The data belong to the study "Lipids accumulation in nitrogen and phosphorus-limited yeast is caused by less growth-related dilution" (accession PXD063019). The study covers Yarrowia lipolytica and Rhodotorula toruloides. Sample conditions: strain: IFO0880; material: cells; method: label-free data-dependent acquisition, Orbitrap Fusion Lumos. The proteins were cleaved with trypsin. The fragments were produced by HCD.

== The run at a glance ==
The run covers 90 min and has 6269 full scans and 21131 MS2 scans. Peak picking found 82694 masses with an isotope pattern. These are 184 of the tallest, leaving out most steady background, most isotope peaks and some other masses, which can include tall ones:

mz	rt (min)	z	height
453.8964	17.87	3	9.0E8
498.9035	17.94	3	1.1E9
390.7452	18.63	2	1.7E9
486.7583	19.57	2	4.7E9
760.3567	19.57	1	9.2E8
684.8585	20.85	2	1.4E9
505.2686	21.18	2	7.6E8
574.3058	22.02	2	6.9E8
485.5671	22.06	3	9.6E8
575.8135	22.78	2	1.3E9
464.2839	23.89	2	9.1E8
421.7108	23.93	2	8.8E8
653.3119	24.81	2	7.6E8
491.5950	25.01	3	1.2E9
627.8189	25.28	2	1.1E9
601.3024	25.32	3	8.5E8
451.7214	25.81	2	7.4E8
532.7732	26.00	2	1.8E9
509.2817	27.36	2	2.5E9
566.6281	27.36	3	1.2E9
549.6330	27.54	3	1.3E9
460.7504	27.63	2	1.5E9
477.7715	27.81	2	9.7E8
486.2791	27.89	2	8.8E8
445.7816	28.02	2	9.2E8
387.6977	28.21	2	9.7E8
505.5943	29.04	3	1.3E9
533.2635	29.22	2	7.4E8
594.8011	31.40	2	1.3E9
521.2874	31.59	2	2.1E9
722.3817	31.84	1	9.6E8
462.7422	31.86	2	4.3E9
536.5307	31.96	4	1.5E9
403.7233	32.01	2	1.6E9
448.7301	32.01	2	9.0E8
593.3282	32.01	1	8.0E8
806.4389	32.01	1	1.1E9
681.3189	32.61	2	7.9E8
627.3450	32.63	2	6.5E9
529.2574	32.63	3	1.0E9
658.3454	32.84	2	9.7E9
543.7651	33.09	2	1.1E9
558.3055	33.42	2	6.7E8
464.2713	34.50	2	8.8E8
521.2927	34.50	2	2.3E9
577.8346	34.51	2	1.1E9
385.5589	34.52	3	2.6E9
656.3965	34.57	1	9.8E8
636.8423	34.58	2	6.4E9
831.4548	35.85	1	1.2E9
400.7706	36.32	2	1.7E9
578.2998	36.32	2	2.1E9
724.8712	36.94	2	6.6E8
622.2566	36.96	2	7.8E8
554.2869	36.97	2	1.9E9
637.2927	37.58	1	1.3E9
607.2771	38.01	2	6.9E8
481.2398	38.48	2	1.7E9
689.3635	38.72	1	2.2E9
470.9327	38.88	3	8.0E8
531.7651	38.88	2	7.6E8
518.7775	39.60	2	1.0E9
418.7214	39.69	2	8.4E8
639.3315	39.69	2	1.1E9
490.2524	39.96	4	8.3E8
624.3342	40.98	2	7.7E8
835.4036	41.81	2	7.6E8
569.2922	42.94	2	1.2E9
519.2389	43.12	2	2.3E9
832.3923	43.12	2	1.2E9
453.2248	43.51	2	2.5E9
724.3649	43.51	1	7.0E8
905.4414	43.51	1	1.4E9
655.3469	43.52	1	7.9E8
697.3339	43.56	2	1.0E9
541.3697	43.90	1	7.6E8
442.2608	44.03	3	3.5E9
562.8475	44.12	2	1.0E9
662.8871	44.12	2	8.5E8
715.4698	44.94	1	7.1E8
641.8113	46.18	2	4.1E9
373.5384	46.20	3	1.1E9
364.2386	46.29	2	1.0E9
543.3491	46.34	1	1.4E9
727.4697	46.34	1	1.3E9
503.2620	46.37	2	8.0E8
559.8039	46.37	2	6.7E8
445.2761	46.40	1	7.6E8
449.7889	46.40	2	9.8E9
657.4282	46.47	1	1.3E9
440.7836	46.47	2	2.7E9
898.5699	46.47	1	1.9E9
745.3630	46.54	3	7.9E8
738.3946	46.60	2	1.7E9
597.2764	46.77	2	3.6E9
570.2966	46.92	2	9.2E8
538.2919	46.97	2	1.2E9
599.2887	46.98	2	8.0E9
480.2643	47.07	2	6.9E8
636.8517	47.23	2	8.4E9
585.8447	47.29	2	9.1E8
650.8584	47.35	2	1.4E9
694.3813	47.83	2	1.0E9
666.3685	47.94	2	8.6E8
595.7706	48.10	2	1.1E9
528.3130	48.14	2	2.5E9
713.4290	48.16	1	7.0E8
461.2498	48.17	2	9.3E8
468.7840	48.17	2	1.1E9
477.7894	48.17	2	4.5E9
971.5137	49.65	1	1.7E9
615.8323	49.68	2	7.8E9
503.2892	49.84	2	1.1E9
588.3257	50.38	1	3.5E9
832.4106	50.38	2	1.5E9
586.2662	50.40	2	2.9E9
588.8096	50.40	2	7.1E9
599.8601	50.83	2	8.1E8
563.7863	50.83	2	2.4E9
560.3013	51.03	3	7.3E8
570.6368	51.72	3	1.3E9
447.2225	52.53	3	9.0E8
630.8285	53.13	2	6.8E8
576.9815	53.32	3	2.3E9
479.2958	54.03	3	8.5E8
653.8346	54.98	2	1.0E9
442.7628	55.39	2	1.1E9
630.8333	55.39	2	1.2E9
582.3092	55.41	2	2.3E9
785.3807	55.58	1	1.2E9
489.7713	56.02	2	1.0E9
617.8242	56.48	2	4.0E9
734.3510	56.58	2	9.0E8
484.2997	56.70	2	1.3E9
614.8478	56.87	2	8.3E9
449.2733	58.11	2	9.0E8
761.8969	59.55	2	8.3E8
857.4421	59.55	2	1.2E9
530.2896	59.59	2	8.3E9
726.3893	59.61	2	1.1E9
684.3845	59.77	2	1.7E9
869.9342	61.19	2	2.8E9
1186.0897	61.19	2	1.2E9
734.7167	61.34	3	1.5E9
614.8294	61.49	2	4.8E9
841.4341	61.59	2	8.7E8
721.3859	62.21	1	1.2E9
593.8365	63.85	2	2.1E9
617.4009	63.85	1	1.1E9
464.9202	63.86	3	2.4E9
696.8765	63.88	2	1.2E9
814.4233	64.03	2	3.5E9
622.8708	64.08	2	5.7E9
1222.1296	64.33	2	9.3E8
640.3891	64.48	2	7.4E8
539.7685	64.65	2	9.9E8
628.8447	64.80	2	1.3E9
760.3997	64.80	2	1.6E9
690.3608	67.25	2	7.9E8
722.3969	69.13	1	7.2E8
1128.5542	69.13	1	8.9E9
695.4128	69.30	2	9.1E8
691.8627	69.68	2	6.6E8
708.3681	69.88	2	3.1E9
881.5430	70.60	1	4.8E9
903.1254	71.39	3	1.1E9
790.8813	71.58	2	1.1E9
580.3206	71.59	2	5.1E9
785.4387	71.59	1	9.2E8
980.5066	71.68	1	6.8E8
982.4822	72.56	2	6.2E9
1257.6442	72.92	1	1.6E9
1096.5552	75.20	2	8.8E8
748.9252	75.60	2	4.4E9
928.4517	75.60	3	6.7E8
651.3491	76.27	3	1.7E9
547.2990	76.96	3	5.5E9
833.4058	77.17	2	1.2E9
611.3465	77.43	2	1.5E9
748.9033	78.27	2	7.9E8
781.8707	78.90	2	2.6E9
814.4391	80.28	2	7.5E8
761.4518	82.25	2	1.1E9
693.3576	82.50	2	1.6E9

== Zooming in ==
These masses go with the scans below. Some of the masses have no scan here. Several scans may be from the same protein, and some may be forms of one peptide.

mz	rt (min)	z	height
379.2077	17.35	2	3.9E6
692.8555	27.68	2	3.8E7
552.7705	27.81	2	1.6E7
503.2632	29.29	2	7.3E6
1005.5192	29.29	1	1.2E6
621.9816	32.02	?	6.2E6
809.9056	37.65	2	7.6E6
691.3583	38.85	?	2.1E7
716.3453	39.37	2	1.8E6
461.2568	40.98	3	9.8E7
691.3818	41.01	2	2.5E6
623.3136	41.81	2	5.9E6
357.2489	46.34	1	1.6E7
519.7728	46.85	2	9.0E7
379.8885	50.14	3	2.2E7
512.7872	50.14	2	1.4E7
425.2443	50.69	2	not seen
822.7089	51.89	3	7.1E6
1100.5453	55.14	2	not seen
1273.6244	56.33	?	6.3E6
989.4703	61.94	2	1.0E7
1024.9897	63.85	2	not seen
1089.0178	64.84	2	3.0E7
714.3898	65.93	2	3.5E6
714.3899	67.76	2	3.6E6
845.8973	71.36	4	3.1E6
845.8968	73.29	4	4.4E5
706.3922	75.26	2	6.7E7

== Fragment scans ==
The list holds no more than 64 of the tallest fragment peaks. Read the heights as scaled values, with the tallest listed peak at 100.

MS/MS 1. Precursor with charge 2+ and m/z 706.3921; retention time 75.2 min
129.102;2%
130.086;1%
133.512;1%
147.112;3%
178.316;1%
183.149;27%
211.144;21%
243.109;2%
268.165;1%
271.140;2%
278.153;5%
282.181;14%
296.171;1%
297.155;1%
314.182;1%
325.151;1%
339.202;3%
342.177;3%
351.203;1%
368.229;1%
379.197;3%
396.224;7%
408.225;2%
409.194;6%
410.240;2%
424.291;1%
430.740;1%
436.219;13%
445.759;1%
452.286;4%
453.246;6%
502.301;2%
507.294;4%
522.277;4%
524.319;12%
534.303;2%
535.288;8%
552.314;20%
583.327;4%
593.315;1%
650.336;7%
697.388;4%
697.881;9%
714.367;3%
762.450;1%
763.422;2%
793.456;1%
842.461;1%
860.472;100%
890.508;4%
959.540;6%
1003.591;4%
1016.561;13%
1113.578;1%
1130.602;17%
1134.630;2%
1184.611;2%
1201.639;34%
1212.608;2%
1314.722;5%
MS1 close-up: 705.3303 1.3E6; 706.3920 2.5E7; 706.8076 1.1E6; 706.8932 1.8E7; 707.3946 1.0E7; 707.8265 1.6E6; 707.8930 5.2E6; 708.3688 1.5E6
Likeliest peptide: PLANGVPIGAIMMK, probability 0.99
From: acetylornithine transaminase (AAT19DRAFT_14878, A0A2T0A927)
Identified fragments:
m/z 147.112: y1
m/z 278.153: y2
m/z 409.194: y3
m/z 522.277: y4
m/z 593.315: y5
m/z 650.336: y6
m/z 763.422: y7
m/z 860.472: y8
m/z 430.740: y8^2+
m/z 959.540: y9
m/z 1016.561: y10
m/z 1130.602: y11
m/z 1201.639: y12
m/z 1314.722: y13
m/z 211.144: b2
m/z 282.181: b3
m/z 396.224: b4
m/z 453.246: b5
m/z 552.314: b6
m/z 762.450: b8
m/z 890.508: b10
m/z 1003.591: b11
m/z 1134.630: b12
m/z 129.102: y1-H2O
m/z 130.086: y1-NH3
m/z 1113.578: y11-NH3
m/z 1184.611: y12-NH3
m/z 379.197: b4-NH3
m/z 436.219: b5-NH3
m/z 534.303: b6-H2O
m/z 535.288: b6-NH3
m/z 183.149: a2
m/z 368.229: a4
m/z 524.319: a6
m/z 697.388: p-H2O^2+
m/z 697.881: p-NH3^2+
m/z 243.109: int. ANG
m/z 268.165: int. PIG
m/z 271.140: int. NGV
m/z 339.202: int. PIGA
m/z 342.177: int. ANGV
m/z 452.286: int. PIGAI
m/z 583.327: int. PIGAIM

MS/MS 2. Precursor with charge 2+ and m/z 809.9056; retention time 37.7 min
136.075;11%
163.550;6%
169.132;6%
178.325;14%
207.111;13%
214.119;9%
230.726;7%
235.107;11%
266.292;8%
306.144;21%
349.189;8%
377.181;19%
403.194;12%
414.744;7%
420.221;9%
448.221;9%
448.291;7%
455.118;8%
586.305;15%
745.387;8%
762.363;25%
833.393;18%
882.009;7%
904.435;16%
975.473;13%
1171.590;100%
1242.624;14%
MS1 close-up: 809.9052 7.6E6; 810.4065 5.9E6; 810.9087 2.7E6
Likeliest peptide: YAAAAPVAAAGGAAEETK, probability 0.99
From: Large ribosomal subunit protein uL10 (FGENESH: predicted gene_2.252, A0A0K3C9A2)
Identified fragments:
m/z 762.363: y8
m/z 833.393: y9
m/z 904.435: y10
m/z 975.473: y11
m/z 1171.590: y13
m/z 586.305: y13^2+
m/z 235.107: b2
m/z 306.144: b3
m/z 377.181: b4
m/z 448.221: b5
m/z 1242.624: b15
m/z 207.111: a2
m/z 349.189: a4
m/z 420.221: a5
m/z 214.119: int. AAA
m/z 136.075: Imm-Y

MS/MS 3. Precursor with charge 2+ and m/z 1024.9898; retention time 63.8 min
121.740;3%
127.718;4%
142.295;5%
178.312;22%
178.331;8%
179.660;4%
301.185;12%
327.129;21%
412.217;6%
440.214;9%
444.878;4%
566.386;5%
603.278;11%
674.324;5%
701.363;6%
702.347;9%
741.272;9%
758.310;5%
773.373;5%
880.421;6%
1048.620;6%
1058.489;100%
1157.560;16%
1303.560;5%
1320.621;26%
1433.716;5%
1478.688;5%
Likeliest peptide: AFAPNDIYVPAGNTGMEPGK, probability 0.90
From: Large ribosomal subunit protein uL10 (FGENESH: predicted gene_2.252, A0A0K3C9A2)
Identified fragments:
m/z 301.185: y3
m/z 1058.489: y11
m/z 1157.560: y12
m/z 1320.621: y13
m/z 1433.716: y14
m/z 880.421: y17^2+
m/z 412.217: y4-H2O
m/z 327.129: int. PND
m/z 440.214: int. PNDI
m/z 603.278: int. PNDIY
m/z 702.347: int. PNDIYV

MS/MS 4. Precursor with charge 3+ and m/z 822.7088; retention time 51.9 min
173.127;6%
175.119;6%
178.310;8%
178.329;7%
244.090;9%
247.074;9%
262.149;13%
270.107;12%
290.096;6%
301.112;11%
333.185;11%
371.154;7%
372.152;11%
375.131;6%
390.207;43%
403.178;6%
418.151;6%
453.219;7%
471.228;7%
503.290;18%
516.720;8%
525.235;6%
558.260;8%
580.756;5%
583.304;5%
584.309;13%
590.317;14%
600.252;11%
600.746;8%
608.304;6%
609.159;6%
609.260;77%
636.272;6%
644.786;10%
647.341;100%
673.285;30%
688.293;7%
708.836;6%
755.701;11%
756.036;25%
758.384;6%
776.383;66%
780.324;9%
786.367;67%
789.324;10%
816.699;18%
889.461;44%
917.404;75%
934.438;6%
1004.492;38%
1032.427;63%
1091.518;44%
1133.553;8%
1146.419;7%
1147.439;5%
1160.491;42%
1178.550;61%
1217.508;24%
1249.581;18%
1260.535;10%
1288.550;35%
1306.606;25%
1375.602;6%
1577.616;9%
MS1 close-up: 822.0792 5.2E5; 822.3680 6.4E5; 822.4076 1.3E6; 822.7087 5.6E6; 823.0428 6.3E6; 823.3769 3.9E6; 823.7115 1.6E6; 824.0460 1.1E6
Likeliest peptide: RANSEDLMDQGASSDLEGSIGASR, probability 0.99
From: ubiquitinyl hydrolase 1 (FGENESH: predicted gene_1.391, A0A0K3C7S1)
Identified fragments:
m/z 175.119: y1
m/z 262.149: y2
m/z 333.185: y3
m/z 390.207: y4
m/z 503.290: y5
m/z 590.317: y6
m/z 647.341: y7
m/z 776.383: y8
m/z 889.461: y9
m/z 1004.492: y10
m/z 1091.518: y11
m/z 1178.550: y12
m/z 1249.581: y13
m/z 1306.606: y14
m/z 558.260: b5
m/z 673.285: b6
m/z 786.367: b7
m/z 917.404: b8
m/z 1032.427: b9
m/z 516.720: b9^2+
m/z 1160.491: b10
m/z 580.756: b10^2+
m/z 1217.508: b11
m/z 609.260: b11^2+
m/z 1288.550: b12
m/z 644.786: b12^2+
m/z 688.293: b13^2+
m/z 1577.616: b15
m/z 789.324: b15^2+
m/z 758.384: y8-H2O
m/z 708.836: y15-H2O^2+
m/z 600.252: b11-H2O^2+
m/z 600.746: b11-NH3^2+
m/z 636.272: b12-NH3^2+
m/z 780.324: b15-H2O^2+
m/z 816.699: p-H2O^3+
m/z 244.090: int. DQ
m/z 247.074: int. MD
m/z 290.096: int. SSD
m/z 301.112: int. DQG
m/z 375.131: int. MDQ
m/z 403.178: int. SSDL

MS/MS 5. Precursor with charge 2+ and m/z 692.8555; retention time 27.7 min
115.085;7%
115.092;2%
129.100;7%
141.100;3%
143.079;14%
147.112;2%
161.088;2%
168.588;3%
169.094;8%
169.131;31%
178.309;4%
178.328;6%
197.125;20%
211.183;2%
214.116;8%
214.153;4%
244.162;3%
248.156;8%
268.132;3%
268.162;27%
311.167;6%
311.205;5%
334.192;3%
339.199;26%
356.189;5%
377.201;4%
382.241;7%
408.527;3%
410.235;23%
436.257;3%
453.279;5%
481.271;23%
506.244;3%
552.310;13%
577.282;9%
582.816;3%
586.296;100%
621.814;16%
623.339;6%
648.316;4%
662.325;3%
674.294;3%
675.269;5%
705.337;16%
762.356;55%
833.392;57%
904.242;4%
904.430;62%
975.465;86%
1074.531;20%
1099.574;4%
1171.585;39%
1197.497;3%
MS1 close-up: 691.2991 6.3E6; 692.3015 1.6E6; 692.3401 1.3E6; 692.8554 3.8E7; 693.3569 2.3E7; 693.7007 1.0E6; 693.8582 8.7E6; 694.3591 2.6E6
Relative to scan 2, the neutral mass is about 234.10 Da lighter. Shared peaks include that scan's y8, y9, y10, y11, y13 and y13^2+. Moved by the same mass: scan 2's b4 to 143.079 (b2 here), b5 to 214.116 (b3 here).
Likeliest peptide: AAAPVAAAGGAAEETK, probability 0.99
From: Large ribosomal subunit protein uL10 (FGENESH: predicted gene_2.252, A0A0K3C9A2)
Identified fragments:
m/z 147.112: y1
m/z 248.156: y2
m/z 377.201: y3
m/z 506.244: y4
m/z 577.282: y5
m/z 648.316: y6
m/z 705.337: y7
m/z 762.356: y8
m/z 833.392: y9
m/z 904.430: y10
m/z 975.465: y11
m/z 1074.531: y12
m/z 1171.585: y13
m/z 586.296: y13^2+
m/z 621.814: y14^2+
m/z 143.079: b2
m/z 214.116: b3
m/z 311.167: b4
m/z 410.235: b5
m/z 481.271: b6
m/z 552.310: b7
m/z 623.339: b8
m/z 129.100: y1-H2O
m/z 115.085: a2
m/z 382.241: a5
m/z 453.279: a6
m/z 141.100: int. AP-CO
m/z 169.094: int. AP
m/z 169.131: int. PV-CO
m/z 197.125: int. PV
m/z 268.162: int. APV
m/z 339.199: int. AAPV

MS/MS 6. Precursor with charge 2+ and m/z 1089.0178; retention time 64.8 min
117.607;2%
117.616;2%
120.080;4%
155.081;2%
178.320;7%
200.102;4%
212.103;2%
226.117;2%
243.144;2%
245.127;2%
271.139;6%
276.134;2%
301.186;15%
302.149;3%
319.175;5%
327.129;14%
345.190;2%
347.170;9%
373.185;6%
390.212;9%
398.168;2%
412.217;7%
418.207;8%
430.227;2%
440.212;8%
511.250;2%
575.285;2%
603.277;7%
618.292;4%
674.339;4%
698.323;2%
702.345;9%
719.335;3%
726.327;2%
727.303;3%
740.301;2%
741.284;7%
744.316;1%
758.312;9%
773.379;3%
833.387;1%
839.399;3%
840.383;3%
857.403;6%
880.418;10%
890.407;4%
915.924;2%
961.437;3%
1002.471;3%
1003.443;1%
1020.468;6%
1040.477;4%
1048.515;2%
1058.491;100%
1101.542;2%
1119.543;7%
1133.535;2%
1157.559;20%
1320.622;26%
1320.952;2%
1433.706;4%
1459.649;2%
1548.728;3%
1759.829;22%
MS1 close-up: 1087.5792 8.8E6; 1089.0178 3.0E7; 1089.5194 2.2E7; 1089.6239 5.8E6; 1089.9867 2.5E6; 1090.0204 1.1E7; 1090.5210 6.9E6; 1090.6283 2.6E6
Against scan 3, this peptide measures about 128.06 Da heavier. Shared peaks include scan 3's y3, y11, y12, y13, y14 and y17^2+.
Likeliest peptide: AGAFAPNDIYVPAGNTGMEPGK, probability 0.99
From: Large ribosomal subunit protein uL10 (FGENESH: predicted gene_2.252, A0A0K3C9A2)
Identified fragments:
m/z 301.186: y3
m/z 430.227: y4
m/z 618.292: y6
m/z 719.335: y7
m/z 833.387: y8
m/z 890.407: y9
m/z 961.437: y10
m/z 1058.491: y11
m/z 1157.559: y12
m/z 1320.622: y13
m/z 1433.706: y14
m/z 1548.728: y15
m/z 1759.829: y17
m/z 880.418: y17^2+
m/z 200.102: b3
m/z 347.170: b4
m/z 418.207: b5
m/z 857.403: b9
m/z 1020.468: b10
m/z 1119.543: b11
m/z 412.217: y4-H2O
m/z 1040.477: y11-H2O
m/z 727.303: b8-NH3
m/z 839.399: b9-H2O
m/z 840.383: b9-NH3
m/z 1002.471: b10-H2O
m/z 1003.443: b10-NH3
m/z 1101.542: b11-H2O
m/z 319.175: a4
m/z 390.212: a5
m/z 155.081: int. PG
m/z 212.103: int. PN
m/z 226.117: int. PAG
m/z 276.134: int. GAF
m/z 327.129: int. PND
m/z 398.168: int. APND
m/z 440.212: int. PNDI
m/z 603.277: int. PNDIY
m/z 702.345: int. PNDIYV
m/z 120.080: Imm-F

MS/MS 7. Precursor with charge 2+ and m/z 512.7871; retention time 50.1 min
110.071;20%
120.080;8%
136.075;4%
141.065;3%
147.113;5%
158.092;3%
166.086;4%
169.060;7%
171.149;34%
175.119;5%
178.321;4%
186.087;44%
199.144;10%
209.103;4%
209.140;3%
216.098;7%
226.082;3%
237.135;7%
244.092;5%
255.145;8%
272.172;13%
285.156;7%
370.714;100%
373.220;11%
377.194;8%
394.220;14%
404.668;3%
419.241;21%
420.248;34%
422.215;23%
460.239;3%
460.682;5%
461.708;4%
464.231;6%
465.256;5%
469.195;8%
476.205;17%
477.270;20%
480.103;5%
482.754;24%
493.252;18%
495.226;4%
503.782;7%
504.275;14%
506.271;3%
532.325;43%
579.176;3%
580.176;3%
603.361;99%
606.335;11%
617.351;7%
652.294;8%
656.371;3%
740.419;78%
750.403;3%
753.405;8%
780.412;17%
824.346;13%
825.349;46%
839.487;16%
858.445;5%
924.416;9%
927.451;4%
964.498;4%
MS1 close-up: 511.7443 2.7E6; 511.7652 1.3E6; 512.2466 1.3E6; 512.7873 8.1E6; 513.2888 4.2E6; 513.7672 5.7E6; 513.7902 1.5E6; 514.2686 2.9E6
Likeliest peptide: ANVHALFPR, probability 0.99
From: acetylornithine transaminase (AAT19DRAFT_14878, A0A2T0A927)
Identified fragments:
m/z 175.119: y1
m/z 272.172: y2
m/z 419.241: y3
m/z 532.325: y4
m/z 603.361: y5
m/z 740.419: y6
m/z 370.714: y6^2+
m/z 839.487: y7
m/z 420.248: y7^2+
m/z 477.270: y8^2+
m/z 186.087: b2
m/z 285.156: b3
m/z 422.215: b4
m/z 493.252: b5
m/z 606.335: b6
m/z 753.405: b7
m/z 255.145: y2-NH3
m/z 169.060: b2-NH3
m/z 158.092: a2
m/z 394.220: a4
m/z 465.256: a5
m/z 503.782: p-H2O^2+
m/z 504.275: p-NH3^2+
m/z 209.103: int. HA
m/z 209.140: int. VH-CO
m/z 237.135: int. VH
m/z 110.071: Imm-H
m/z 120.080: Imm-F

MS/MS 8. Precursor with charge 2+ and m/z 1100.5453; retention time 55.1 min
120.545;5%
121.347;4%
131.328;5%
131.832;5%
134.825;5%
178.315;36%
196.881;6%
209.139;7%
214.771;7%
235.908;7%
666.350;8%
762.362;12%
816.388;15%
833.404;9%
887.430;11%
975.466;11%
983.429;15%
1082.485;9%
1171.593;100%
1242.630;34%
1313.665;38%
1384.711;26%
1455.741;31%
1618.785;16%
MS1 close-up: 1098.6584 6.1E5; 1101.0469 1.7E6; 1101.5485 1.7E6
Compared with scan 2, the neutral mass is about 581.28 Da heavier. Recurring here: that scan's y8, y9, y11 and y13. Moved by the same mass: scan 2's b2 to 816.388 (b8 here), b3 to 887.430 (b9 here).
Likeliest peptide: LANPDAYAAAAPVAAAGGAAEETK, probability 0.90
From: Large ribosomal subunit protein uL10 (FGENESH: predicted gene_2.252, A0A0K3C9A2)
Identified fragments:
m/z 762.362: y8
m/z 833.404: y9
m/z 975.466: y11
m/z 1171.593: y13
m/z 1242.630: y14
m/z 1313.665: y15
m/z 1384.711: y16
m/z 1455.741: y17
m/z 816.388: b8
m/z 887.430: b9

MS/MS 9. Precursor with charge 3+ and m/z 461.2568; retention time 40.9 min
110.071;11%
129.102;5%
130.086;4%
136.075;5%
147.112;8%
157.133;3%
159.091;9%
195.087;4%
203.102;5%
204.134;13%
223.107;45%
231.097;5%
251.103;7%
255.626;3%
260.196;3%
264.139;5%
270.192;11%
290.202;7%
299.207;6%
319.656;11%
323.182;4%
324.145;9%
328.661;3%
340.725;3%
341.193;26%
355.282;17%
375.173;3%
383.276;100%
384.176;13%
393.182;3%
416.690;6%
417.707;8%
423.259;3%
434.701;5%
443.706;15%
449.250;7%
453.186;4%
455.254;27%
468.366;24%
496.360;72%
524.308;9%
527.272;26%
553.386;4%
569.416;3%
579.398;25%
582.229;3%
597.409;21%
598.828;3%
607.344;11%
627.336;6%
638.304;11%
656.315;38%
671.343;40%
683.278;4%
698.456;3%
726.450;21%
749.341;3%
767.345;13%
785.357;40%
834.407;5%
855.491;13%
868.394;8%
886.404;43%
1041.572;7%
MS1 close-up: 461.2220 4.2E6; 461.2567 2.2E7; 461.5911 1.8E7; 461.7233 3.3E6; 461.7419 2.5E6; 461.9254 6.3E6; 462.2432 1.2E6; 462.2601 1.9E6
Likeliest peptide: RLIITEEWHGK, probability 0.99
From: ubiquitinyl hydrolase 1 (FGENESH: predicted gene_1.391, A0A0K3C7S1)
Identified fragments:
m/z 147.112: y1
m/z 204.134: y2
m/z 341.193: y3
m/z 527.272: y4
m/z 264.139: y4^2+
m/z 656.315: y5
m/z 328.661: y5^2+
m/z 785.357: y6
m/z 393.182: y6^2+
m/z 886.404: y7
m/z 443.706: y7^2+
m/z 270.192: b2
m/z 383.276: b3
m/z 496.360: b4
m/z 597.409: b5
m/z 299.207: b5^2+
m/z 726.450: b6
m/z 855.491: b7
m/z 1041.572: b8
m/z 129.102: y1-H2O
m/z 130.086: y1-NH3
m/z 323.182: y3-H2O
m/z 255.626: y4-NH3^2+
m/z 638.304: y5-H2O
m/z 319.656: y5-H2O^2+
m/z 767.345: y6-H2O
m/z 384.176: y6-H2O^2+
m/z 868.394: y7-H2O
m/z 434.701: y7-H2O^2+
m/z 579.398: b5-H2O
m/z 290.202: b5-H2O^2+
m/z 355.282: a3
m/z 468.366: a4
m/z 569.416: a5
m/z 698.456: a6
m/z 455.254: p-H2O^3+
m/z 195.087: int. HG
m/z 203.102: int. TE-CO
m/z 231.097: int. TE
m/z 324.145: int. WH
m/z 453.186: int. EWH
m/z 582.229: int. EEWH
m/z 110.071: Imm-H
m/z 159.091: Imm-W
Looks chimeric with: SYM[+15.9949]TYLK (2+, m/z 461.22): b2 251.103, y2 260.196, y3 423.259, y4 524.308, y5 671.343, y6 834.407

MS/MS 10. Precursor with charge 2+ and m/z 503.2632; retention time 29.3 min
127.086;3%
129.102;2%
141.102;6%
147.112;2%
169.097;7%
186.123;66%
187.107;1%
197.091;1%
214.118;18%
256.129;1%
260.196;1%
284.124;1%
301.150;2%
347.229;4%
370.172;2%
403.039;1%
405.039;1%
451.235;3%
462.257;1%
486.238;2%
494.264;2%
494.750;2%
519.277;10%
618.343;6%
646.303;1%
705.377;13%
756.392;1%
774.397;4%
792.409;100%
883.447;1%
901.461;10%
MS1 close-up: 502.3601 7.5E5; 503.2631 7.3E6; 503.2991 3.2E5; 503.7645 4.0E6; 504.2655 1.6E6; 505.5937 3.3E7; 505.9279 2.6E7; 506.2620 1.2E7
Likeliest peptide: NVSSVGDSLK, probability 0.99
From: acetylornithine transaminase (AAT19DRAFT_14878, A0A2T0A927)
Identified fragments:
m/z 147.112: y1
m/z 260.196: y2
m/z 347.229: y3
m/z 462.257: y4
m/z 519.277: y5
m/z 618.343: y6
m/z 705.377: y7
m/z 792.409: y8
m/z 214.118: b2
m/z 301.150: b3
m/z 129.102: y1-H2O
m/z 774.397: y8-H2O
m/z 197.091: b2-NH3
m/z 284.124: b3-NH3
m/z 370.172: b4-H2O
m/z 186.123: a2
m/z 494.264: p-H2O^2+
m/z 494.750: p-NH3^2+
m/z 169.097: int. VS-H2O
m/z 187.107: int. VS

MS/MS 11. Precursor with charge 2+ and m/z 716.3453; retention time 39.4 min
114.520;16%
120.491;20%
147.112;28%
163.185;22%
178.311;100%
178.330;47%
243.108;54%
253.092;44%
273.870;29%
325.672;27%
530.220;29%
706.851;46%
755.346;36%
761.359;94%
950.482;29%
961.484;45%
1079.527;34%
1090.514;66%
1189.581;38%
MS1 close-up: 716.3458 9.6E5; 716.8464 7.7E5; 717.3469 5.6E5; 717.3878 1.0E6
Likeliest peptide: GGQVETVWGEGQGK, probability 0.90
From: protein-histidine N-methyltransferase (FGENESH: predicted gene_7.324, A0A0K3CGI1)
Identified fragments:
m/z 147.112: y1
m/z 761.359: y7
m/z 961.484: y9
m/z 1090.514: y10
m/z 1189.581: y11
m/z 243.108: b3

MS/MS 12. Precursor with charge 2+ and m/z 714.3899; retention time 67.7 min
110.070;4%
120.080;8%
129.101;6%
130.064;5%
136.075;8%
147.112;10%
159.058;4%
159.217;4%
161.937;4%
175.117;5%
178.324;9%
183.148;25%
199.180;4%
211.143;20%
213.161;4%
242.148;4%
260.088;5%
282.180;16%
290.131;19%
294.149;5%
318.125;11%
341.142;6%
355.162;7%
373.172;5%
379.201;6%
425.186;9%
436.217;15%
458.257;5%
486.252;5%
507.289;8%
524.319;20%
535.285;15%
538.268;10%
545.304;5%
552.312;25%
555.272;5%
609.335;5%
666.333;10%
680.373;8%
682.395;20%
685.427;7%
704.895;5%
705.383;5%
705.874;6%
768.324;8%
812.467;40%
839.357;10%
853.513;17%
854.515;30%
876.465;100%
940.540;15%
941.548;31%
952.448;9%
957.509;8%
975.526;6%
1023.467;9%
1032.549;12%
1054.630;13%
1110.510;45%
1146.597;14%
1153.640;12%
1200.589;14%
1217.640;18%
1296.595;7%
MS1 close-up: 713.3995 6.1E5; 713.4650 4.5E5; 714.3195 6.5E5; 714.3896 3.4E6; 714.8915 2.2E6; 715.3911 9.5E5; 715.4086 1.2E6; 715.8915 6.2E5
Against scan 1, this peptide measures about 16.00 Da heavier. Shared peaks include scan 1's b2, b3, b6 and y1. Shifted by that mass: scan 1's y2 to 294.149, y3 to 425.186, y4 to 538.268, y6 to 666.333, y8 to 876.465.
Likeliest peptide: PLANGVPIGAIMM[+15.9949]K, probability 0.90; else PLANGVPIGAIM[+15.9949]MK, probability 0.10
These differ only in where the modification sits.
From: acetylornithine transaminase (AAT19DRAFT_14878, A0A2T0A927)
Identified fragments for the first candidate:
m/z 147.112: y1
m/z 294.149: y2
m/z 425.186: y3
m/z 538.268: y4
m/z 666.333: y6
m/z 876.465: y8
m/z 975.526: y9
m/z 1032.549: y10
m/z 1146.597: y11
m/z 1217.640: y12
m/z 609.335: y12^2+
m/z 211.143: b2
m/z 282.180: b3
m/z 552.312: b6
m/z 129.101: y1-H2O
m/z 812.467: y8-CH4SO
m/z 1153.640: y12-CH4SO
m/z 1200.589: y12-NH3
m/z 379.201: b4-NH3
m/z 436.217: b5-NH3
m/z 535.285: b6-NH3
m/z 183.148: a2
m/z 524.319: a6
m/z 682.395: p-CH4SO^2+
m/z 705.383: p-H2O^2+
m/z 705.874: p-NH3^2+
m/z 242.148: int. IGA

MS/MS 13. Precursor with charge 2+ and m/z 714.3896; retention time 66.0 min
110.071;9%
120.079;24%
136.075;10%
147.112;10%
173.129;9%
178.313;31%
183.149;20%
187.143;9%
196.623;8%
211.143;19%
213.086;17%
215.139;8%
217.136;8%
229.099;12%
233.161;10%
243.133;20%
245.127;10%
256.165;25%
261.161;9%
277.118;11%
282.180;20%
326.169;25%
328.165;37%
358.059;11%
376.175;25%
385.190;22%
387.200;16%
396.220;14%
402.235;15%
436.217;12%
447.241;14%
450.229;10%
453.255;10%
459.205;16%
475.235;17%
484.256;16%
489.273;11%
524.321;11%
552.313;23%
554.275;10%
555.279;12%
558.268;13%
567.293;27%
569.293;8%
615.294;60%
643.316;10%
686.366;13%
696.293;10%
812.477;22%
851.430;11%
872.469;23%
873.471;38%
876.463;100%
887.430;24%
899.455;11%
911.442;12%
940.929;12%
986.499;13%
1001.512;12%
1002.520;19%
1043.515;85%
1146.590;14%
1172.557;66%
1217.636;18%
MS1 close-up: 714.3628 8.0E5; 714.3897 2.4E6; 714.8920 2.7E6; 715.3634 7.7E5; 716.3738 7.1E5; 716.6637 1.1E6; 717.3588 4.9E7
Likeliest peptide: PLANGVPIGAIMM[+15.9949]K, probability 0.35; else PLANGVPIGAIM[+15.9949]MK, probability 0.30; else something else, probability 0.35
These differ only in where the modification sits.
From: acetylornithine transaminase (AAT19DRAFT_14878, A0A2T0A927), if the peptide is right
Identified fragments for the first candidate:
m/z 147.112: y1
m/z 876.463: y8
m/z 1146.590: y11
m/z 1217.636: y12
m/z 211.143: b2
m/z 282.180: b3
m/z 396.220: b4
m/z 552.313: b6
m/z 277.118: y2-NH3
m/z 436.217: b5-NH3
m/z 873.471: b10-NH3
m/z 183.149: a2

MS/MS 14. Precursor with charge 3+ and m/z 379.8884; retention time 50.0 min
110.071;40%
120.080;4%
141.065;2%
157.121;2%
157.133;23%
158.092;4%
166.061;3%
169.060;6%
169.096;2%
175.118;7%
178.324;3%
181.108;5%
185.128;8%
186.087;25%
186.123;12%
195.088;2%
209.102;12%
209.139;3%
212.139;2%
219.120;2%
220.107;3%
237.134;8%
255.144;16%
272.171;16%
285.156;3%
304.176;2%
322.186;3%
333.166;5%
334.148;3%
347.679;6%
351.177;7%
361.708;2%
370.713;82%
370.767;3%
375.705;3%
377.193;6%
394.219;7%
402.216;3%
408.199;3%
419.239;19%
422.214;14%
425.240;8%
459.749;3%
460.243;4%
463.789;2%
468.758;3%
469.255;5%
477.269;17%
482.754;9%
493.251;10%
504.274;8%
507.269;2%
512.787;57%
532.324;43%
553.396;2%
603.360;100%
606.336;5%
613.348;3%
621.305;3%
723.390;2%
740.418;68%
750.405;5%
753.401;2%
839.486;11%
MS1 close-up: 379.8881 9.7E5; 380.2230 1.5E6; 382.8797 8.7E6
Compared with scan 7, this peptide measures about 113.08 Da heavier. The two peak together, so the shorter may have broken off the longer in the ion source. Recurring here: that scan's y2, y3, y4, y5, y6, y6^2+, y7 and y8^2+. Shifted by that mass: that scan's b5 to 606.336 (b6 here).
Likeliest peptide: LANVHALFPR, probability 0.99
From: acetylornithine transaminase (AAT19DRAFT_14878, A0A2T0A927)
Identified fragments:
m/z 175.118: y1
m/z 272.171: y2
m/z 419.239: y3
m/z 532.324: y4
m/z 603.360: y5
m/z 740.418: y6
m/z 370.713: y6^2+
m/z 839.486: y7
m/z 477.269: y8^2+
m/z 512.787: y9^2+
m/z 185.128: b2
m/z 606.336: b6
m/z 158.092: y1-NH3
m/z 255.144: y2-NH3
m/z 402.216: y3-NH3
m/z 723.390: y6-NH3
m/z 468.758: y8-NH3^2+
m/z 504.274: y9-NH3^2+
m/z 157.133: a2
m/z 181.108: int. HA-CO
m/z 186.087: int. AN
m/z 209.102: int. HA
m/z 209.139: int. VH-CO
m/z 237.134: int. VH
m/z 285.156: int. ANV
m/z 322.186: int. HAL
m/z 351.177: int. NVH
m/z 422.214: int. ANVH
m/z 469.255: int. HALF
m/z 110.071: Imm-H
m/z 120.080: Imm-F

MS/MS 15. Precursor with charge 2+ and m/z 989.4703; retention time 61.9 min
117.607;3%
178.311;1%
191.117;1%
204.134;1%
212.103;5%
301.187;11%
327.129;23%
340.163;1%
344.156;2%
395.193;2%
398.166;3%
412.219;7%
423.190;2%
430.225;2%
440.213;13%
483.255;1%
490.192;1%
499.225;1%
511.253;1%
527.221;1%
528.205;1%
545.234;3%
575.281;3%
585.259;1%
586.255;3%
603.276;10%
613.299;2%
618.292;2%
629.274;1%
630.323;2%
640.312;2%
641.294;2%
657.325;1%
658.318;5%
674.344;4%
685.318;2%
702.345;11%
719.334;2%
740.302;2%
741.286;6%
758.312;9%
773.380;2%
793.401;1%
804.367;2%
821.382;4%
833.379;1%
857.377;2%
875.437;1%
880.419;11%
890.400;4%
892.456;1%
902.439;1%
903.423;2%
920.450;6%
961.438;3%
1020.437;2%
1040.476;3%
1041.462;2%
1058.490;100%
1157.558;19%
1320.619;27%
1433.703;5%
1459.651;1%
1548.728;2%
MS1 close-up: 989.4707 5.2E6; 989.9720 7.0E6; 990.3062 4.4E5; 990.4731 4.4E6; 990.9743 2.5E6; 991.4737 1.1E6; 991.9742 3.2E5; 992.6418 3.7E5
Relative to scan 3, the neutral mass is about 71.04 Da lighter. Recurring here: scan 3's y3, y11, y12, y13, y14 and y17^2+.
Likeliest peptide: FAPNDIYVPAGNTGMEPGK, probability 0.99
From: Large ribosomal subunit protein uL10 (FGENESH: predicted gene_2.252, A0A0K3C9A2)
Identified fragments:
m/z 204.134: y2
m/z 301.187: y3
m/z 430.225: y4
m/z 618.292: y6
m/z 719.334: y7
m/z 833.379: y8
m/z 890.400: y9
m/z 961.438: y10
m/z 1058.490: y11
m/z 1157.558: y12
m/z 1320.619: y13
m/z 1433.703: y14
m/z 880.419: y17^2+
m/z 545.234: b5
m/z 658.318: b6
m/z 821.382: b7
m/z 920.450: b8
m/z 412.219: y4-H2O
m/z 1040.476: y11-H2O
m/z 1041.462: y11-NH3
m/z 527.221: b5-H2O
m/z 528.205: b5-NH3
m/z 640.312: b6-H2O
m/z 641.294: b6-NH3
m/z 902.439: b8-H2O
m/z 903.423: b8-NH3
m/z 191.117: a2
m/z 630.323: a6
m/z 892.456: a8
m/z 212.103: int. PN
m/z 327.129: int. PND
m/z 340.163: int. PAGN
m/z 344.156: int. AGNT
m/z 398.166: int. APND
m/z 440.213: int. PNDI
m/z 603.276: int. PNDIY
m/z 702.345: int. PNDIYV

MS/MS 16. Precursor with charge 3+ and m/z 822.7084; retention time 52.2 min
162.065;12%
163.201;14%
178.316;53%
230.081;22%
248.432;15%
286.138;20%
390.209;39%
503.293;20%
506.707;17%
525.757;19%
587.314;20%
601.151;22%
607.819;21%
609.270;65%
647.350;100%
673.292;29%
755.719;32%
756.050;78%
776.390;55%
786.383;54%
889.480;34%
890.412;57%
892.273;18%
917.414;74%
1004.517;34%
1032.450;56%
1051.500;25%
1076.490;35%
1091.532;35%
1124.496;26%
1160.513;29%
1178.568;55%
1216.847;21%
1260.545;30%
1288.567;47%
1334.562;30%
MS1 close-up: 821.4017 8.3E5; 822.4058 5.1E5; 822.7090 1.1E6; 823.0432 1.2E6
The same precursor as scan 4 and at about the same time. Recurring here: scan 4's b12, y4, y5, y7, y8, y9, y11 and y12.
Likeliest peptide: RANSEDLMDQGASSDLEGSIGASR, probability 0.99
From: ubiquitinyl hydrolase 1 (FGENESH: predicted gene_1.391, A0A0K3C7S1)
Identified fragments:
m/z 390.209: y4
m/z 503.293: y5
m/z 647.350: y7
m/z 776.390: y8
m/z 889.480: y9
m/z 1004.517: y10
m/z 1091.532: y11
m/z 1178.568: y12
m/z 673.292: b6
m/z 786.383: b7
m/z 917.414: b8
m/z 1032.450: b9
m/z 1160.513: b10
m/z 609.270: b11^2+
m/z 1288.567: b12

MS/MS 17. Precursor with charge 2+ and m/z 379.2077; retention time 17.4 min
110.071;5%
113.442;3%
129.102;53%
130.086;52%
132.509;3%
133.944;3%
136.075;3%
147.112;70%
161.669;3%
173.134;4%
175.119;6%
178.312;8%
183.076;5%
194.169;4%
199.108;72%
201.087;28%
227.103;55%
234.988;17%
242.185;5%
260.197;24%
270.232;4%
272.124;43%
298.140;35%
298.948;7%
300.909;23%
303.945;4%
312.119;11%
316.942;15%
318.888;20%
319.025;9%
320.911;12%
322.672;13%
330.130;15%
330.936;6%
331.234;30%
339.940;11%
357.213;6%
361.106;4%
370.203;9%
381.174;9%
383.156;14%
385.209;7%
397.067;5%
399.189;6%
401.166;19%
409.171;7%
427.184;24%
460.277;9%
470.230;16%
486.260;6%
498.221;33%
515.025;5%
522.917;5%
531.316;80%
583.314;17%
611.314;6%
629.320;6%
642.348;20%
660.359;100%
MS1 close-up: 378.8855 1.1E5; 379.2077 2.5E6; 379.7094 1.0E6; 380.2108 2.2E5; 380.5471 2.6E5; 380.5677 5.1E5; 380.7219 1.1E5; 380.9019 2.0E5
Likeliest peptide: PEAEAIK, probability 0.50; else PEAEALK, probability 0.50
The I/L forms fit the peaks equally well.
From: Large ribosomal subunit protein uL10 (FGENESH: predicted gene_2.252, A0A0K3C9A2)
Identified fragments for the first candidate:
m/z 147.112: y1
m/z 260.197: y2
m/z 331.234: y3
m/z 460.277: y4
m/z 531.316: y5
m/z 660.359: y6
m/z 227.103: b2
m/z 298.140: b3
m/z 427.184: b4
m/z 498.221: b5
m/z 129.102: y1-H2O
m/z 130.086: y1-NH3
m/z 242.185: y2-H2O
m/z 642.348: y6-H2O
m/z 409.171: b4-H2O
m/z 199.108: a2
m/z 399.189: a4
m/z 370.203: p-H2O^2+
m/z 183.076: int. EA-H2O
m/z 201.087: int. EA
m/z 272.124: int. AEA
m/z 312.119: int. EAE-H2O
m/z 330.130: int. EAE
m/z 385.209: int. AEAI
m/z 401.166: int. EAEA

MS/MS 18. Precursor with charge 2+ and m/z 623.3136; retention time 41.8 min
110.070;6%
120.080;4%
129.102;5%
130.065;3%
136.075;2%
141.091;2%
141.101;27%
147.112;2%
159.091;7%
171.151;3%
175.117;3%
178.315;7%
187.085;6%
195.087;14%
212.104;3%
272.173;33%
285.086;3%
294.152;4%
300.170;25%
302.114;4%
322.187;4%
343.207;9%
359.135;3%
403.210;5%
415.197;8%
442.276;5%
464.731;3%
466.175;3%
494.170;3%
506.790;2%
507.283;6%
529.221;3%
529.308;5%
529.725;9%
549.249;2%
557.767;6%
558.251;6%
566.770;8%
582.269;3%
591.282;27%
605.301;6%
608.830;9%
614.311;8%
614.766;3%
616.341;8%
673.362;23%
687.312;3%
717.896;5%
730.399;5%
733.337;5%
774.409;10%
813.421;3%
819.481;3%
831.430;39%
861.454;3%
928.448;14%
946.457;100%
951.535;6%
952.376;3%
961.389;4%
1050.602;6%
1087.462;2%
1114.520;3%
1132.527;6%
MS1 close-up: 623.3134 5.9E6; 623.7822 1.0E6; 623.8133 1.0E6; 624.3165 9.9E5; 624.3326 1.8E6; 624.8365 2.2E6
Likeliest peptide: LWN[+0.9840]GTGSSVAPR, probability 0.99
From: ubiquitinyl hydrolase 1 (FGENESH: predicted gene_1.391, A0A0K3C7S1)
Identified fragments:
m/z 175.117: y1
m/z 272.173: y2
m/z 343.207: y3
m/z 442.276: y4
m/z 529.308: y5
m/z 616.341: y6
m/z 673.362: y7
m/z 774.409: y8
m/z 831.430: y9
m/z 946.457: y10
m/z 1132.527: y11
m/z 566.770: y11^2+
m/z 300.170: b2
m/z 415.197: b3
m/z 813.421: y9-H2O
m/z 928.448: y10-H2O
m/z 464.731: y10-H2O^2+
m/z 1114.520: y11-H2O
m/z 557.767: y11-H2O^2+
m/z 558.251: y11-NH3^2+
m/z 614.311: p-H2O^2+
m/z 302.114: int. WN[+0.9840]
m/z 359.135: int. WN[+0.9840]G
m/z 159.091: Imm-W

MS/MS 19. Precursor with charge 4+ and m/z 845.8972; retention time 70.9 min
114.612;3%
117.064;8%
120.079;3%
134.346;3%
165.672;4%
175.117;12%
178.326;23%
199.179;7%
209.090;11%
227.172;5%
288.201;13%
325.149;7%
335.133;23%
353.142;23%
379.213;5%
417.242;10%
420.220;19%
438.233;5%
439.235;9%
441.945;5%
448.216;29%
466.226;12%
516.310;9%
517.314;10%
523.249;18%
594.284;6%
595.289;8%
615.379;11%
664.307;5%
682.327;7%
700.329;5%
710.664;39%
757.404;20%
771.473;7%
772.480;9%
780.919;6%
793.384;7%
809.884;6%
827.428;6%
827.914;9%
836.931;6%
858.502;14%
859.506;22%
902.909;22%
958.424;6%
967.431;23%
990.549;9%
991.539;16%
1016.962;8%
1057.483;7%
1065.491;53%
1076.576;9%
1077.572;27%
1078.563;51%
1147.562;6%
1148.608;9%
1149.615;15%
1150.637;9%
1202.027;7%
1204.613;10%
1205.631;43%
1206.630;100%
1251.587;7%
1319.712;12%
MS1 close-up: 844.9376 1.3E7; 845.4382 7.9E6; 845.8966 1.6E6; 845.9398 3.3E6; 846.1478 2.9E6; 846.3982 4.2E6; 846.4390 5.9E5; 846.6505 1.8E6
Likeliest peptide: LIMGLYTGEGSEPVEGEQVEDAFGDPHGYRK, probability 0.90
From: BY PROTMAP: gi|472582914|gb|EMS20576.1| protein of ketopantoate reductase family [Rhodosporidium toruloides NP11] gi|647396756|emb|CDR39256.1| RHTO0S04e03290g1_1 [Rhodosporidium toruloides] (FGENESH: predicted gene_9.222, A0A0K3CKP1)
Identified fragments:
m/z 757.404: y6
m/z 379.213: y6^2+
m/z 1147.562: y10
m/z 809.884: y14^2+
m/z 902.909: y16^2+
m/z 967.431: y17^2+
m/z 1016.962: y18^2+
m/z 1065.491: y19^2+
m/z 710.664: y19^3+
m/z 1202.027: y22^2+
m/z 227.172: b2
m/z 1251.587: b12
m/z 958.424: y17-H2O^2+
m/z 199.179: a2
m/z 120.079: Imm-F
Looks chimeric with: EPGSIGASMSGVVVEIR (2+, m/z 844.44): y1 175.117, y2 288.201, y3 417.242, y4 516.310, y5 615.379, y8 858.502, y10 1076.576

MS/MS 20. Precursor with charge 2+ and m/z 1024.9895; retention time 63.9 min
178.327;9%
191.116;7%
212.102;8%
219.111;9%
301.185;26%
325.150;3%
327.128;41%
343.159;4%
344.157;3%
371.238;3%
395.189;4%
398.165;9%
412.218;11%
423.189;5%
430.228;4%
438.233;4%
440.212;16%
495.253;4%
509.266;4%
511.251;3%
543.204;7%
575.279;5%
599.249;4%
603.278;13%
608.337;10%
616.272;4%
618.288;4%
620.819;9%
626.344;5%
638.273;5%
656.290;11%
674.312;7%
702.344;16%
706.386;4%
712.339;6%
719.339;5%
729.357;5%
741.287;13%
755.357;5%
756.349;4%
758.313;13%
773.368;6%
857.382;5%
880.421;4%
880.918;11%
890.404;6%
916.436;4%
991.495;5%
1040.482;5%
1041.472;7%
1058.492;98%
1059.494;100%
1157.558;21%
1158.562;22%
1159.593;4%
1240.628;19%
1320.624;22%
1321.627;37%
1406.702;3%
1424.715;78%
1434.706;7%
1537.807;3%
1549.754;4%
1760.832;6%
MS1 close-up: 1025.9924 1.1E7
Same precursor as scan 3 and at about the same time. Recurring here: that scan's y3, y11, y12, y13 and y17^2+.
Likeliest peptide: AFAPNDIYVPAGNTGMEPGK, probability 0.99
From: Large ribosomal subunit protein uL10 (FGENESH: predicted gene_2.252, A0A0K3C9A2)
Identified fragments:
m/z 301.185: y3
m/z 430.228: y4
m/z 618.288: y6
m/z 719.339: y7
m/z 890.404: y9
m/z 1058.492: y11
m/z 1157.558: y12
m/z 1320.624: y13
m/z 880.421: y17^2+
m/z 219.111: b2
m/z 616.272: b6
m/z 729.357: b7
m/z 991.495: b9
m/z 1159.593: b11
m/z 412.218: y4-H2O
m/z 1040.482: y11-H2O
m/z 1041.472: y11-NH3
m/z 599.249: b6-NH3
m/z 712.339: b7-NH3
m/z 191.116: a2
m/z 327.128: int. PND
m/z 343.159: int. NDI
m/z 344.157: int. AGNT
m/z 398.165: int. APND
m/z 440.212: int. PNDI
m/z 603.278: int. PNDIY
m/z 702.344: int. PNDIYV
m/z 1059.494: y11 M+1
m/z 1158.562: y12 M+1

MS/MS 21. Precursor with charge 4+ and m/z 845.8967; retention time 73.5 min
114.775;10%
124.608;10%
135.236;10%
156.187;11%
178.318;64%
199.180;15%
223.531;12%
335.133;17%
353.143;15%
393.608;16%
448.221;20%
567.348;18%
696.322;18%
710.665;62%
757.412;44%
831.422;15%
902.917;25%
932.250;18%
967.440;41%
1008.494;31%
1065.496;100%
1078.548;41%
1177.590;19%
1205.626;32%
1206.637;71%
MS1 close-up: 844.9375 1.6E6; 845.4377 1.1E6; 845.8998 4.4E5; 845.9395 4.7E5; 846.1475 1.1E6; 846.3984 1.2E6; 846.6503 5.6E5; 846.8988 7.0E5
Same precursor as scan 19, but 3 min later. Shared peaks include that scan's y6, y16^2+, y17^2+, y19^2+ and y19^3+.
Likeliest peptide: LIMGLYTGEGSEPVEGEQVEDAFGDPHGYRK, probability 0.60; else something else, probability 0.40
From: BY PROTMAP: gi|472582914|gb|EMS20576.1| protein of ketopantoate reductase family [Rhodosporidium toruloides NP11] gi|647396756|emb|CDR39256.1| RHTO0S04e03290g1_1 [Rhodosporidium toruloides] (FGENESH: predicted gene_9.222, A0A0K3CKP1), if the peptide is right
Identified fragments:
m/z 757.412: y6
m/z 696.322: y12^2+
m/z 902.917: y16^2+
m/z 967.440: y17^2+
m/z 1065.496: y19^2+
m/z 710.665: y19^3+
m/z 199.180: a2

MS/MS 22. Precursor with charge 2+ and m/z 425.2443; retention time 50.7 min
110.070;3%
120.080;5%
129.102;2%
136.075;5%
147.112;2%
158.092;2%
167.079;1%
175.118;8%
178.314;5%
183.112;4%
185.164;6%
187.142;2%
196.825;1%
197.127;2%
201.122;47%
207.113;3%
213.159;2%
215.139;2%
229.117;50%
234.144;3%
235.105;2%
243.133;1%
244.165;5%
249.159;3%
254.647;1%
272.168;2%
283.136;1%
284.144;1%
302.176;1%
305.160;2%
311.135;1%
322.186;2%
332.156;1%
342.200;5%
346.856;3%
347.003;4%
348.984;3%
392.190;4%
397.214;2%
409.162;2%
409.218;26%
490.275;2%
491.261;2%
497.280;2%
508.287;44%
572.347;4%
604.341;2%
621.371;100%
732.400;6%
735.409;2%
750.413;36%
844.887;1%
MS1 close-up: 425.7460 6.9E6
Likeliest peptide: VEIVSFR, probability 0.99
From: acetylornithine transaminase (AAT19DRAFT_14878, A0A2T0A927)
Identified fragments:
m/z 175.118: y1
m/z 322.186: y2
m/z 409.218: y3
m/z 508.287: y4
m/z 254.647: y4^2+
m/z 621.371: y5
m/z 750.413: y6
m/z 229.117: b2
m/z 342.200: b3
m/z 158.092: y1-NH3
m/z 305.160: y2-NH3
m/z 392.190: y3-NH3
m/z 490.275: y4-H2O
m/z 491.261: y4-NH3
m/z 604.341: y5-NH3
m/z 732.400: y6-H2O
m/z 201.122: a2
m/z 185.164: int. IV-CO
m/z 207.113: int. SF-CO
m/z 213.159: int. IV
m/z 215.139: int. EI-CO
m/z 235.105: int. SF
m/z 243.133: int. EI
m/z 120.080: Imm-F

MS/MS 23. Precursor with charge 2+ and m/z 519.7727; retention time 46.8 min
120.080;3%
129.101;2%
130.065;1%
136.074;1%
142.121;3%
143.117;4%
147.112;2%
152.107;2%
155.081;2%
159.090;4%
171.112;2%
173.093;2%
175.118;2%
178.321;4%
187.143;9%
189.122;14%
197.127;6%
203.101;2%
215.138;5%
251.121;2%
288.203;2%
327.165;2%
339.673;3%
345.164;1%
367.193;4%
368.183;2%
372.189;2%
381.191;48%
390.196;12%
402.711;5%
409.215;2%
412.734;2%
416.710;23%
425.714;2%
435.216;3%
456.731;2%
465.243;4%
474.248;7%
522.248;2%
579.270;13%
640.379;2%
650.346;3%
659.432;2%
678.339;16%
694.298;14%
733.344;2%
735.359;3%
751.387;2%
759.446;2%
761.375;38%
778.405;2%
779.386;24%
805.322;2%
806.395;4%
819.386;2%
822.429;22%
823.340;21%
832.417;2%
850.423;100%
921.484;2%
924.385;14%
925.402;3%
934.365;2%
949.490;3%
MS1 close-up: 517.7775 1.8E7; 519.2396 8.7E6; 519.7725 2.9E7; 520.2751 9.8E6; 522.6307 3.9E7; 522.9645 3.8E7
Likeliest peptide: RFMSGVTAVA, probability 0.99
From: Large ribosomal subunit protein uL10 (FGENESH: predicted gene_2.252, A0A0K3C9A2)
Identified fragments:
m/z 189.122: y2
m/z 435.216: b3
m/z 522.248: b4
m/z 579.270: b5
m/z 678.339: b6
m/z 339.673: b6^2+
m/z 779.386: b7
m/z 390.196: b7^2+
m/z 850.423: b8
m/z 425.714: b8^2+
m/z 949.490: b9
m/z 171.112: y2-H2O
m/z 761.375: b7-H2O
m/z 381.191: b7-H2O^2+
m/z 832.417: b8-H2O
m/z 416.710: b8-H2O^2+
m/z 650.346: a6
m/z 751.387: a7
m/z 822.429: a8
m/z 155.081: int. TA-H2O
m/z 173.093: int. TA
m/z 120.080: Imm-F

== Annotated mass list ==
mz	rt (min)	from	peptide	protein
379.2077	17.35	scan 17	PEAEAIK (I or L uncertain)	Large ribosomal subunit protein uL10 (A0A0K3C9A2)
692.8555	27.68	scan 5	AAAPVAAAGGAAEETK	Large ribosomal subunit protein uL10 (A0A0K3C9A2)
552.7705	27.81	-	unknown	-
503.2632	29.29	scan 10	NVSSVGDSLK	acetylornithine transaminase (A0A2T0A927)
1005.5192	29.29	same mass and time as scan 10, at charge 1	NVSSVGDSLK	acetylornithine transaminase (A0A2T0A927)
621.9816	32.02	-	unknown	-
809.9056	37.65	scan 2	YAAAAPVAAAGGAAEETK	Large ribosomal subunit protein uL10 (A0A0K3C9A2)
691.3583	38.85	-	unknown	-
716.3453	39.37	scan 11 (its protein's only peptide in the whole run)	GGQVETVWGEGQGK	protein-histidine N-methyltransferase (A0A0K3CGI1) (rests on one peptide)
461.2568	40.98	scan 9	RLIITEEWHGK	ubiquitinyl hydrolase 1 (A0A0K3C7S1)
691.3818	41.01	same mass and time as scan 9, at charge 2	RLIITEEWHGK	ubiquitinyl hydrolase 1 (A0A0K3C7S1)
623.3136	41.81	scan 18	LWN[+0.9840]GTGSSVAPR	ubiquitinyl hydrolase 1 (A0A0K3C7S1)
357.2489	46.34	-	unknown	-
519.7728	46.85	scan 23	RFMSGVTAVA	Large ribosomal subunit protein uL10 (A0A0K3C9A2)
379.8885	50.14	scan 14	LANVHALFPR	acetylornithine transaminase (A0A2T0A927)
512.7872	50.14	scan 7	ANVHALFPR	acetylornithine transaminase (A0A2T0A927)
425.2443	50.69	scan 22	VEIVSFR	acetylornithine transaminase (A0A2T0A927)
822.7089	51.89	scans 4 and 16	RANSEDLMDQGASSDLEGSIGASR	ubiquitinyl hydrolase 1 (A0A0K3C7S1)
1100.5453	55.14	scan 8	LANPDAYAAAAPVAAAGGAAEETK	Large ribosomal subunit protein uL10 (A0A0K3C9A2)
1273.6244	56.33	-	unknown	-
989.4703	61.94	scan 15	FAPNDIYVPAGNTGMEPGK	Large ribosomal subunit protein uL10 (A0A0K3C9A2)
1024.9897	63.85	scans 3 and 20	AFAPNDIYVPAGNTGMEPGK	Large ribosomal subunit protein uL10 (A0A0K3C9A2)
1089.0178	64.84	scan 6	AGAFAPNDIYVPAGNTGMEPGK	Large ribosomal subunit protein uL10 (A0A0K3C9A2)
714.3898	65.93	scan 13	PLANGVPIGAIMM[+15.9949]K (only a guess)	acetylornithine transaminase (A0A2T0A927), if the peptide is right
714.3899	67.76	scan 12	PLANGVPIGAIMM[+15.9949]K (site uncertain)	acetylornithine transaminase (A0A2T0A927)
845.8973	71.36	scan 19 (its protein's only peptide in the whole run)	LIMGLYTGEGSEPVEGEQVEDAFGDPHGYRK	BY PROTMAP: gi|472582914|gb|EMS20576.1| protein of ketopantoate reductase family [Rhodosporidium toruloides NP11] gi|647396756|emb|CDR39256.1| RHTO0S04e03290g1_1 [Rhodosporidium toruloides] (A0A0K3CKP1) (rests on one peptide)
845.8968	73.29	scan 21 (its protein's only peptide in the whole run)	LIMGLYTGEGSEPVEGEQVEDAFGDPHGYRK (uncertain)	BY PROTMAP: gi|472582914|gb|EMS20576.1| protein of ketopantoate reductase family [Rhodosporidium toruloides NP11] gi|647396756|emb|CDR39256.1| RHTO0S04e03290g1_1 [Rhodosporidium toruloides] (A0A0K3CKP1), if the peptide is right (rests on one peptide)
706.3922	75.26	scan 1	PLANGVPIGAIMMK	acetylornithine transaminase (A0A2T0A927)

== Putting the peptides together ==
- Scans 1, 7, 10, 12, 14 and 22: 5 peptides of acetylornithine transaminase (AAT19DRAFT_14878, A0A2T0A927). These scans cover residues 220-226, 346-359, 400-409 and 412-421 of its 500 residues. Scan 13 may belong here too.
- Scans 2, 3, 5, 6, 8, 15, 17, 20 and 23: 8 peptides of Large ribosomal subunit protein uL10 (FGENESH: predicted gene_2.252, A0A0K3C9A2). These scans cover residues 111-132, 212-221, 258-264 and 267-290 of its 347 residues.
- Scans 4, 9, 16 and 18: 3 peptides of ubiquitinyl hydrolase 1 (FGENESH: predicted gene_1.391, A0A0K3C7S1). These scans cover residues 40-63, 538-549 and 711-721 of its 1438 residues.